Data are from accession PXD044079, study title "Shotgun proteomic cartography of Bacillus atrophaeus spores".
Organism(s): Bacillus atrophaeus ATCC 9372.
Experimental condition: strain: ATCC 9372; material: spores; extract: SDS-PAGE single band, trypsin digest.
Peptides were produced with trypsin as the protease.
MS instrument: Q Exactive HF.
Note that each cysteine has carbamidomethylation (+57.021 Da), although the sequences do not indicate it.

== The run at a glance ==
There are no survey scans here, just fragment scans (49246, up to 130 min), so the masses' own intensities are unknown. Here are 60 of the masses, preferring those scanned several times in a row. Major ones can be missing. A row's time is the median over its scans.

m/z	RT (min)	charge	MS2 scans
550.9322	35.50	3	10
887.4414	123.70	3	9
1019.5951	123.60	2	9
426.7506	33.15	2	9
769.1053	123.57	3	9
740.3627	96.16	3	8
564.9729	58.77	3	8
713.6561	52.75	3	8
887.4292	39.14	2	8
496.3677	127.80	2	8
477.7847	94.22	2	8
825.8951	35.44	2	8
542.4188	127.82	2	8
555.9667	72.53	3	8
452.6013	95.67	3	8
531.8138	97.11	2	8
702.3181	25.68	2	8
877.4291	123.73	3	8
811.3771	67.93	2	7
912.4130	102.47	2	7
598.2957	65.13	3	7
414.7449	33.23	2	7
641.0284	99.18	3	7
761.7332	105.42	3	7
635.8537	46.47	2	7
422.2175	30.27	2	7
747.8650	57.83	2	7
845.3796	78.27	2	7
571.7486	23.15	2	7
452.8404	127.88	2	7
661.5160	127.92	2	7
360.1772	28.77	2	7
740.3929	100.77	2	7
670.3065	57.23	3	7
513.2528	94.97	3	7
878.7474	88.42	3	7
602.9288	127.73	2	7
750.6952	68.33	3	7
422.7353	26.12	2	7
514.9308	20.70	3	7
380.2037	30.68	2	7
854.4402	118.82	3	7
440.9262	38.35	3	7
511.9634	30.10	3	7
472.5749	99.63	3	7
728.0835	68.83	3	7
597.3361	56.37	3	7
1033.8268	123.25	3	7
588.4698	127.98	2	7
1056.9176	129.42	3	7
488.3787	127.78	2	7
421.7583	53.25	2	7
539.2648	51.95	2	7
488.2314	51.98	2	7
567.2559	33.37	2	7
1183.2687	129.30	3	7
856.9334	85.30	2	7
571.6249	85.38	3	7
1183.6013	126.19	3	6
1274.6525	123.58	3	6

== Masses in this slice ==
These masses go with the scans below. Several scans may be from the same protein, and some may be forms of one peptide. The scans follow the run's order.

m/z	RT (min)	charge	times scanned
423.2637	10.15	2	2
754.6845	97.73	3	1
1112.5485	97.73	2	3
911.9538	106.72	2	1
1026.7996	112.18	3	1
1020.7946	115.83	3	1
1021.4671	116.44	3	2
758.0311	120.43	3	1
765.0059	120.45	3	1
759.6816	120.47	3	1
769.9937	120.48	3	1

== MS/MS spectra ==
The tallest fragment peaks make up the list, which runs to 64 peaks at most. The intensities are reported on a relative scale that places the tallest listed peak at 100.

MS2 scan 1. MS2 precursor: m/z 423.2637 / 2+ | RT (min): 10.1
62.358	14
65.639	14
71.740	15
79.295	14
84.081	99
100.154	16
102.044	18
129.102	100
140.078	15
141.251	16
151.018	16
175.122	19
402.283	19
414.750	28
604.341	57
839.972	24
Proposed peptide: KISDKVR (secure)
Source protein: Lipoprotein (BATR1942_02175, A0ABN3Z653)
Labelled peaks: 84.081 -> imm. K-17; 175.122 -> y(1); 402.283 -> y(3); 414.750 -> p-17^2+; 604.341 -> y(5)

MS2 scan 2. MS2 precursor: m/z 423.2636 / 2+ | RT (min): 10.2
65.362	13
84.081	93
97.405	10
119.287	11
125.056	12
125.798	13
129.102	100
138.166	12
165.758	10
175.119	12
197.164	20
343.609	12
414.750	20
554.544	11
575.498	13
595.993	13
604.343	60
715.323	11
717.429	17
Proposed peptide: KISDKVR (secure)
Source protein: Lipoprotein (BATR1942_02175, A0ABN3Z653)
Labelled peaks: 84.081 -> imm. K-17; 175.119 -> y(1); 414.750 -> p-17^2+; 604.343 -> y(5); 717.429 -> y(6)

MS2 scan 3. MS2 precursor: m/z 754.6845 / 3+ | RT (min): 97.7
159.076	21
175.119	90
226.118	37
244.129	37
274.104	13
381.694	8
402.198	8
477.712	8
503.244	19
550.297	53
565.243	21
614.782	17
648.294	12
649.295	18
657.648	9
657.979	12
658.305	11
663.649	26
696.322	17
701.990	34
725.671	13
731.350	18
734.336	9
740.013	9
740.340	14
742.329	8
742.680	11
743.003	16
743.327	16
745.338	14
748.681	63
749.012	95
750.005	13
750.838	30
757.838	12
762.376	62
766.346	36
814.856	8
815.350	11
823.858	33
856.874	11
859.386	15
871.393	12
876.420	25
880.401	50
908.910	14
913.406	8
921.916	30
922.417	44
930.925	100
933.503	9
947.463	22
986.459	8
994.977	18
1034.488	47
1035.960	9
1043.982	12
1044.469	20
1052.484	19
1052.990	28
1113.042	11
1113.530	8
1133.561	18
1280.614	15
Proposed peptide: unidentified

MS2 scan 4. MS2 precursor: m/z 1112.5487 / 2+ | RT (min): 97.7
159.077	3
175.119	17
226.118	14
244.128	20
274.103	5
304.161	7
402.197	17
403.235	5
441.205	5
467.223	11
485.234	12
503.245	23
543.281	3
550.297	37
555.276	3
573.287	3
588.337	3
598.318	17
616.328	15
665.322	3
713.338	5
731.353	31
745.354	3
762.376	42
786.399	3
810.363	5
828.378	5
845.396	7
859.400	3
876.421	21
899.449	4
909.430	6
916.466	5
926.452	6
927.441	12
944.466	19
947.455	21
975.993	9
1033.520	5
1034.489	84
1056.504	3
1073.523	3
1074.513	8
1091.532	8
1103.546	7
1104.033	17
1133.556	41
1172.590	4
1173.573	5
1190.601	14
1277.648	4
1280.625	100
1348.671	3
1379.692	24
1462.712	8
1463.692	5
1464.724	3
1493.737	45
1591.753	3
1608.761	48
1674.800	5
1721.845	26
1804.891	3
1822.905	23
Proposed peptide: SADKTIDNVFVSANPDFVER (secure)
Source protein: Lipoprotein (BATR1942_02175, A0ABN3Z653)
Labelled peaks: 159.077 -> b(2); 175.119 -> y(1); 244.128 -> int DK; 274.103 -> b(3); 304.161 -> y(2); 402.197 -> b(4); 485.234 -> b(5)-18; 503.245 -> b(5); 550.297 -> y(4); 588.337 -> a(6); 598.318 -> b(6)-18; 616.328 -> b(6); 665.322 -> y(5); 713.338 -> b(7)-18; 731.353 -> b(7); 745.354 -> y(6)-17; 762.376 -> y(6); 828.378 -> b(8)-17; 845.396 -> b(8); 859.400 -> y(7)-17; 876.421 -> y(7); 916.466 -> a(9); 926.452 -> b(9)-18; 927.441 -> b(9)-17; 944.466 -> b(9); 947.455 -> y(8); 975.993 -> y(17)^2+; 1033.520 -> y(18)^2+; 1034.489 -> y(9); 1073.523 -> b(10)-18; 1074.513 -> b(10)-17; 1091.532 -> b(10); 1103.546 -> p-18^2+; 1104.033 -> p-17^2+; 1133.556 -> y(10); 1172.590 -> b(11)-18; 1173.573 -> b(11)-17; 1190.601 -> b(11); 1280.625 -> y(11); 1348.671 -> b(13); 1379.692 -> y(12); 1462.712 -> b(14); 1493.737 -> y(13); 1608.761 -> y(14); 1674.800 -> b(16); 1721.845 -> y(15); 1804.891 -> y(16)-18; 1822.905 -> y(16)

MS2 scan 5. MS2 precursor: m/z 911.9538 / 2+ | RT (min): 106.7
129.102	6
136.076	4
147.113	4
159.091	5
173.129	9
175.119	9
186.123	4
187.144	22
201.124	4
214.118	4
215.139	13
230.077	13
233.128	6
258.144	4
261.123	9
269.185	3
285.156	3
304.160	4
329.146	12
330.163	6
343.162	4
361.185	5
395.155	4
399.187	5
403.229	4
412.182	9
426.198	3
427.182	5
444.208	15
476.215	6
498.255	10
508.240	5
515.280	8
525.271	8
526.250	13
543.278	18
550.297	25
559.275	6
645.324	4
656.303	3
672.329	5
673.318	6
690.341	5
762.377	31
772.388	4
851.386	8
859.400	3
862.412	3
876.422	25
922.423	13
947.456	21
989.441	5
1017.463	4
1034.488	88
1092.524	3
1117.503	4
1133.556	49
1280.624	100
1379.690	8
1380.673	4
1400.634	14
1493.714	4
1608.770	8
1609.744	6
Relative to scan 4, this peptide measures about 401.19 Da lighter. Shared peaks include scan 4's y(6), y(7), y(8), y(9), y(10), y(11), y(12) and y(14). Moved by the same mass: that scan's b(6) to 215.139 (b(2) here), b(7) to 330.163 (b(3) here), b(8) to 444.208 (b(4) here), b(9) to 543.278 (b(5) here), b(10) to 690.341 (b(6) here).
Proposed peptide: TIDNVFVSANPDFVER (secure)
Source protein: Lipoprotein (BATR1942_02175, A0ABN3Z653)
Labelled peaks: 175.119 -> y(1); 186.123 -> int NV-28; 187.144 -> a(2); 214.118 -> int NV; 215.139 -> b(2); 230.077 -> int DN; 258.144 -> int VSA; 304.160 -> y(2); 329.146 -> int DNV; 330.163 -> b(3); 343.162 -> int IDN; 361.185 -> int NVF; 403.229 -> y(3); 426.198 -> b(4)-18; 427.182 -> b(4)-17; 444.208 -> b(4); 476.215 -> int DNVF; 515.280 -> a(5); 525.271 -> b(5)-18; 526.250 -> b(5)-17; 543.278 -> b(5); 550.297 -> y(4); 672.329 -> b(6)-18; 673.318 -> b(6)-17; 690.341 -> b(6); 762.377 -> y(6); 772.388 -> b(7)-17; 859.400 -> y(7)-17; 876.422 -> y(7); 947.456 -> y(8); 1017.463 -> y(9)-17; 1034.488 -> y(9); 1133.556 -> y(10); 1280.624 -> y(11); 1379.690 -> y(12); 1608.770 -> y(14)

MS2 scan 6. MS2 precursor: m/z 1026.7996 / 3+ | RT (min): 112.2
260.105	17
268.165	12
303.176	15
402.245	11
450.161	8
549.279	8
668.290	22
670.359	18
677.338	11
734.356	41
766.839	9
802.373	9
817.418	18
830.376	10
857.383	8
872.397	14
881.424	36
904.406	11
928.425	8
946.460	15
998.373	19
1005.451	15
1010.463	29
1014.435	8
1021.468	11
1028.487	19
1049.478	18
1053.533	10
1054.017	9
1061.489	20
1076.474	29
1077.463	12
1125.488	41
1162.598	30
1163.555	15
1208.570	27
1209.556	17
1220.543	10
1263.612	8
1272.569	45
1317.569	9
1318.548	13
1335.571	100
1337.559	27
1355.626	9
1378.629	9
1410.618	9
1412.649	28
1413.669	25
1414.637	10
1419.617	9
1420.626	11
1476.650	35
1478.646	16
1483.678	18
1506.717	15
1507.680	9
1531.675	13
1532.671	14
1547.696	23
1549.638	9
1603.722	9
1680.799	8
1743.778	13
Proposed peptide: MQGYGDRIQNGDPVAGFFDEFGQM[Oxidation]VQR (secure)
Source protein: Lipoprotein (BATR1942_02175, A0ABN3Z653)
Labelled peaks: 260.105 -> b(2); 268.165 -> int PVA; 303.176 -> y(2); 402.245 -> y(3); 549.279 -> y(4); 668.290 -> b(12)^2+; 670.359 -> y(6)-64; 677.338 -> y(5); 734.356 -> y(6); 830.376 -> b(16)^2+; 872.397 -> y(15)^2+; 881.424 -> y(7); 904.406 -> b(8)-17; 1010.463 -> y(8); 1049.478 -> b(9); 1125.488 -> y(9); 1208.570 -> y(10)-64; 1220.543 -> b(11); 1272.569 -> y(10); 1317.569 -> b(12)-18; 1318.548 -> b(12)-17; 1335.571 -> b(12); 1355.626 -> y(11)-64; 1412.649 -> y(12)-64; 1419.617 -> y(11); 1420.626 -> y(11) isotope; 1476.650 -> y(12); 1531.675 -> b(14); 1532.671 -> b(14) isotope; 1547.696 -> y(13)

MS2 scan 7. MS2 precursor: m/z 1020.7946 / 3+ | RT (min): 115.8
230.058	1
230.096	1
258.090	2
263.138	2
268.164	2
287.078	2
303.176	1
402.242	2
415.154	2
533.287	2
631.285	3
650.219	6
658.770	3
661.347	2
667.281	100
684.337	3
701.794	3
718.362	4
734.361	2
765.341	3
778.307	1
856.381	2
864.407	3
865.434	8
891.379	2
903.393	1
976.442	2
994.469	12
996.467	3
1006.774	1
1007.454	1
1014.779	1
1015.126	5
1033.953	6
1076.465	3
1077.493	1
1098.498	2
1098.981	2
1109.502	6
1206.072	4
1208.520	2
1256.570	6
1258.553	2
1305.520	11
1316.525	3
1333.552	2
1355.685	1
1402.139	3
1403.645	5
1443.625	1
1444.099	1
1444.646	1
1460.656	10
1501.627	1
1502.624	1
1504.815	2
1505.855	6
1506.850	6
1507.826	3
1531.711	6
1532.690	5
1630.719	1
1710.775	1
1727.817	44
Proposed peptide: M[Oxidation]QGYGD[Dehydrated]RIQNGDPVAGFFDEFGQMVQR (uncertain)
Source protein: Lipoprotein (BATR1942_02175, A0ABN3Z653), if the peptide is right
Labelled peaks: 258.090 -> b(2)-18; 268.164 -> int PVA; 303.176 -> y(2); 402.242 -> y(3); 415.154 -> int QNGD; 533.287 -> y(4); 650.219 -> b(6); 658.770 -> b(12)-17^2+; 661.347 -> y(5); 667.281 -> b(12)^2+; 718.362 -> y(6); 765.341 -> b(14)^2+; 864.407 -> y(15)^2+; 865.434 -> y(7); 976.442 -> b(18)^2+; 994.469 -> y(8); 1007.454 -> y(18)^2+; 1014.779 -> p-18^3+; 1015.126 -> p-17^3+; 1033.953 -> b(19)^2+; 1109.502 -> y(9); 1206.072 -> y(21)^2+; 1256.570 -> y(10); 1316.525 -> b(12)-17; 1333.552 -> b(12); 1403.645 -> y(11); 1443.625 -> b(26)^2+; 1460.656 -> y(12); 1531.711 -> y(13); 1710.775 -> y(15)-17; 1727.817 -> y(15)

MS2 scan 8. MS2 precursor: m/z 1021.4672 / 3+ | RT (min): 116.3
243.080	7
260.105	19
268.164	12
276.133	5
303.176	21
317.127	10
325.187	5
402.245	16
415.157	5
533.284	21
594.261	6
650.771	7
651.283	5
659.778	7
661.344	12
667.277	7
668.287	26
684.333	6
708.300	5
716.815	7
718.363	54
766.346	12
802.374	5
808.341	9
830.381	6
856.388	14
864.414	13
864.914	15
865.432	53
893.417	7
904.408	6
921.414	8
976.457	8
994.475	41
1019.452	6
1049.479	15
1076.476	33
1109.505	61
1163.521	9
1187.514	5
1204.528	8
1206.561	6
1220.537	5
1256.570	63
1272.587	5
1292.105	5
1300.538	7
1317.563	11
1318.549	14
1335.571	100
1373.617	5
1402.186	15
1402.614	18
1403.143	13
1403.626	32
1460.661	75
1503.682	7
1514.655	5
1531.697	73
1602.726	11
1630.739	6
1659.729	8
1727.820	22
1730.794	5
Against scan 6, the neutral mass is about 16.00 Da lighter. The peaks in common include scan 6's b(9), b(11), b(12), b(12)^2+, b(14), b(16)^2+, y(2) and y(3). Shifted by that mass: that scan's y(4) to 533.284, y(5) to 661.344, y(6) to 718.363, y(7) to 865.432, y(8) to 994.475.
Proposed peptide: MQGYGDRIQNGDPVAGFFDEFGQMVQR (secure)
Source protein: Lipoprotein (BATR1942_02175, A0ABN3Z653)
Labelled peaks: 243.080 -> b(2)-17; 260.105 -> b(2); 268.164 -> int PVA; 276.133 -> int AGF; 303.176 -> y(2); 317.127 -> b(3); 325.187 -> int PVAG; 402.245 -> y(3); 415.157 -> int QNGD; 533.284 -> y(4); 659.778 -> b(12)-17^2+; 661.344 -> y(5); 668.287 -> b(12)^2+; 708.300 -> b(13)-17^2+; 716.815 -> b(13)^2+; 718.363 -> y(6); 766.346 -> b(14)^2+; 808.341 -> b(7); 830.381 -> b(16)^2+; 864.414 -> y(15)^2+; 864.914 -> y(15)^2+ isotope; 865.432 -> y(7); 921.414 -> b(8); 976.457 -> y(8)-18; 994.475 -> y(8); 1049.479 -> b(9); 1109.505 -> y(9); 1163.521 -> b(10); 1220.537 -> b(11); 1256.570 -> y(10); 1292.105 -> y(23)^2+; 1317.563 -> b(12)-18; 1318.549 -> b(12)-17; 1335.571 -> b(12); 1403.626 -> y(11); 1460.661 -> y(12); 1514.655 -> b(14)-17; 1531.697 -> b(14); 1602.726 -> b(15); 1727.820 -> y(15)

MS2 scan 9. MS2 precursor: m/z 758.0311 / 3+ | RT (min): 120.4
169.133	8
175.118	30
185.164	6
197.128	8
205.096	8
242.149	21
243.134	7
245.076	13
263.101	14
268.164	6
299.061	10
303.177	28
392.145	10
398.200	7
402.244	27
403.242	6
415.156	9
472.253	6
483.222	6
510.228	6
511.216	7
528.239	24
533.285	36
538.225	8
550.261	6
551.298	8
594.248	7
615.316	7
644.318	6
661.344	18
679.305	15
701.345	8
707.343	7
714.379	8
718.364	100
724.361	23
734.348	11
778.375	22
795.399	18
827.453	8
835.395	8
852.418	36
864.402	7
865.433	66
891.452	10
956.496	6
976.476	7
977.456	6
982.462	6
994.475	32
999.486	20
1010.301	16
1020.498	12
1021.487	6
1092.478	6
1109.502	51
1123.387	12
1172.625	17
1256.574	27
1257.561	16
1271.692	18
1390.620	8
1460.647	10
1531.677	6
Proposed peptide: IQNGDP[Oxidation]VAGFFDEFGQMVQR picked at isotope +1 (probable)
Source protein: Lipoprotein (BATR1942_02175, A0ABN3Z653)
Labelled peaks: 175.118 -> y(1); 205.096 -> int GF; 242.149 -> b(2); 245.076 -> int DE; 263.101 -> int FD; 303.177 -> y(2); 392.145 -> int FDE; 402.244 -> y(3); 415.156 -> int QNGD; 510.228 -> b(5)-18; 511.216 -> b(5)-17; 528.239 -> b(5); 533.285 -> y(4); 644.318 -> y(5)-17; 661.344 -> y(5); 718.364 -> y(6); 865.433 -> y(7); 977.456 -> y(8)-17; 994.475 -> y(8); 1092.478 -> y(9)-17; 1109.502 -> y(9); 1256.574 -> y(10); 1460.647 -> y(12)

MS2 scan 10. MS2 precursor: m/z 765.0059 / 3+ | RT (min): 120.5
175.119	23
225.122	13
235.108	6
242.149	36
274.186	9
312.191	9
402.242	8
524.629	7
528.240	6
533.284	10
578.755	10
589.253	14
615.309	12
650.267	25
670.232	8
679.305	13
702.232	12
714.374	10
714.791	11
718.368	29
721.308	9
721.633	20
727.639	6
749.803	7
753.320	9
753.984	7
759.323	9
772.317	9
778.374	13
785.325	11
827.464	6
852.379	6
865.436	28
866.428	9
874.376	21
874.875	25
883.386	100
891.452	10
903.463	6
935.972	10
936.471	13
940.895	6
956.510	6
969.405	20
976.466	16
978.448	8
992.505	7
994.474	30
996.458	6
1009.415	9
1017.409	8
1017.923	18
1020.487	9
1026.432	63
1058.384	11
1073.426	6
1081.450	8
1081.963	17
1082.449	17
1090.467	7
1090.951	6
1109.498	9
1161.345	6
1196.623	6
Compared with scan 8, the neutral mass is about 769.38 Da lighter. The peaks in common include that scan's y(3), y(4), y(6), y(7) and y(8).
Proposed peptide: IQNGDPVAGFFDEFGQMVQR with a calcium ion in place of two protons (+37.947 Da); the site is not settled (probable)
Source protein: Lipoprotein (BATR1942_02175, A0ABN3Z653)
Labelled peaks: 175.119 -> y(1); 225.122 -> b(2)-17; 242.149 -> b(2); 402.242 -> y(3); 528.240 -> b(5); 533.284 -> y(4); 718.368 -> y(6); 721.308 -> y(11)^2+; 749.803 -> y(12)^2+; 759.323 -> p-17^3+; 778.374 -> b(8)-17; 785.325 -> y(13)^2+; 865.436 -> y(7); 874.376 -> y(15)-18^2+; 874.875 -> y(15)-17^2+; 883.386 -> y(15)^2+; 940.895 -> y(16)^2+; 969.405 -> y(17)^2+; 976.466 -> y(8)-18; 994.474 -> y(8); 1017.409 -> y(18)-18^2+; 1017.923 -> y(18)-17^2+; 1026.432 -> y(18)^2+; 1081.450 -> y(19)-18^2+; 1081.963 -> y(19)-17^2+; 1090.467 -> y(19)^2+

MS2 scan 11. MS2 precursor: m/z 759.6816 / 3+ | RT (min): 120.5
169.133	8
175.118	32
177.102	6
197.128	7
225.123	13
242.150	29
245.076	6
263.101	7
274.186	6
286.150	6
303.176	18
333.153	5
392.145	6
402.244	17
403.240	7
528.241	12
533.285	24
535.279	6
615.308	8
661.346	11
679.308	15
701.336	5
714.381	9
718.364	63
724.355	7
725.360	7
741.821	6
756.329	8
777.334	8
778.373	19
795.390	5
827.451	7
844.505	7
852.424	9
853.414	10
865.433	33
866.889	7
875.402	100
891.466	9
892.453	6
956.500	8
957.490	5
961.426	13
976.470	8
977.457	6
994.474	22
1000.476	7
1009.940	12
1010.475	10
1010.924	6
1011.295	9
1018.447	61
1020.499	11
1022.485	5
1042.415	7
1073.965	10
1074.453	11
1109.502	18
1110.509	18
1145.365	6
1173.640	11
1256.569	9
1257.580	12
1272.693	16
Proposed peptide: none found

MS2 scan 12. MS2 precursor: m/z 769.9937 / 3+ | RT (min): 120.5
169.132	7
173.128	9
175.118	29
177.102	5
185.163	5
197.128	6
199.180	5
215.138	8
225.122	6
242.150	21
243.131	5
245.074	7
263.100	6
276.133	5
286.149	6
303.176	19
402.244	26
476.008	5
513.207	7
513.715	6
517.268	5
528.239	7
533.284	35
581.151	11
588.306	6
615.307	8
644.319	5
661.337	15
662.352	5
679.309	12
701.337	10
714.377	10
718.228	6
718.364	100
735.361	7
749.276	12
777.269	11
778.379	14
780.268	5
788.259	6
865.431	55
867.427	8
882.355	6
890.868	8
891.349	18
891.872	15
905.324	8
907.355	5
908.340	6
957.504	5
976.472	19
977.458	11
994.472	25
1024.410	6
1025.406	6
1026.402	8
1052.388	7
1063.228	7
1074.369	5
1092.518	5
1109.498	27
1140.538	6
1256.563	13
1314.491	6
Compared with scan 10, the neutral mass is about 14.96 Da heavier. The peaks in common include scan 10's b(2), y(1), y(3), y(4), y(6), y(7) and y(8).
Proposed peptide: IQNGDPVAGFFDEFGQMVQR and an iron(III) ion in place of three protons (+52.911 Da), position not fixed by the fragments (probable)
Source protein: Lipoprotein (BATR1942_02175, A0ABN3Z653)
Labelled peaks: 169.132 -> int PV-28; 175.118 -> y(1); 197.128 -> int PV; 225.122 -> b(2)-17; 242.150 -> b(2); 245.074 -> int DE; 263.100 -> int FD; 276.133 -> int AGF; 286.149 -> y(2)-17; 303.176 -> y(2); 402.244 -> y(3); 533.284 -> y(4); 581.151 -> b(5); 644.319 -> y(5)-17; 661.337 -> y(5); 701.337 -> y(6)-17; 718.364 -> y(6); 749.276 -> a(7); 777.269 -> b(7); 865.431 -> y(7); 905.324 -> b(9); 976.472 -> y(8)-18; 994.472 -> y(8); 1025.406 -> y(18)-17^2+; 1052.388 -> b(10); 1109.498 -> y(9); 1256.563 -> y(10); 1314.491 -> b(12)

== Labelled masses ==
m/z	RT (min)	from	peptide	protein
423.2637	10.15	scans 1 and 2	KISDKVR	Lipoprotein (A0ABN3Z653)
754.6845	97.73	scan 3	unassigned	-
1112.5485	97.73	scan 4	SADKTIDNVFVSANPDFVER	Lipoprotein (A0ABN3Z653)
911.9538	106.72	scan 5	TIDNVFVSANPDFVER	Lipoprotein (A0ABN3Z653)
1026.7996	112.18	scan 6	MQGYGDRIQNGDPVAGFFDEFGQM[Oxidation]VQR	Lipoprotein (A0ABN3Z653)
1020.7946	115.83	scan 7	M[Oxidation]QGYGD[Dehydrated]RIQNGDPVAGFFDEFGQMVQR (uncertain)	Lipoprotein (A0ABN3Z653), if the peptide is right
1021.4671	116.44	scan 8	MQGYGDRIQNGDPVAGFFDEFGQMVQR	Lipoprotein (A0ABN3Z653)
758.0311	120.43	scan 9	IQNGDP[Oxidation]VAGFFDEFGQMVQR picked at isotope +1	Lipoprotein (A0ABN3Z653)
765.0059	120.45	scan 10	IQNGDPVAGFFDEFGQMVQR and a calcium ion in place of two protons (+37.947 Da), position not fixed by the fragments	Lipoprotein (A0ABN3Z653)
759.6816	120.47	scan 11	unassigned	-
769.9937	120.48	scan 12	IQNGDPVAGFFDEFGQMVQR, carrying an iron(III) ion in place of three protons (+52.911 Da) at an undetermined site	Lipoprotein (A0ABN3Z653)

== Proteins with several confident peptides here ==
- Scans 1, 2, 4, 5, 6, 8, 9, 10 and 12: 5 peptides of Lipoprotein (BATR1942_02175, A0ABN3Z653). These scans cover residues 135-188 of its 194 residues. Scan 7 may belong here too.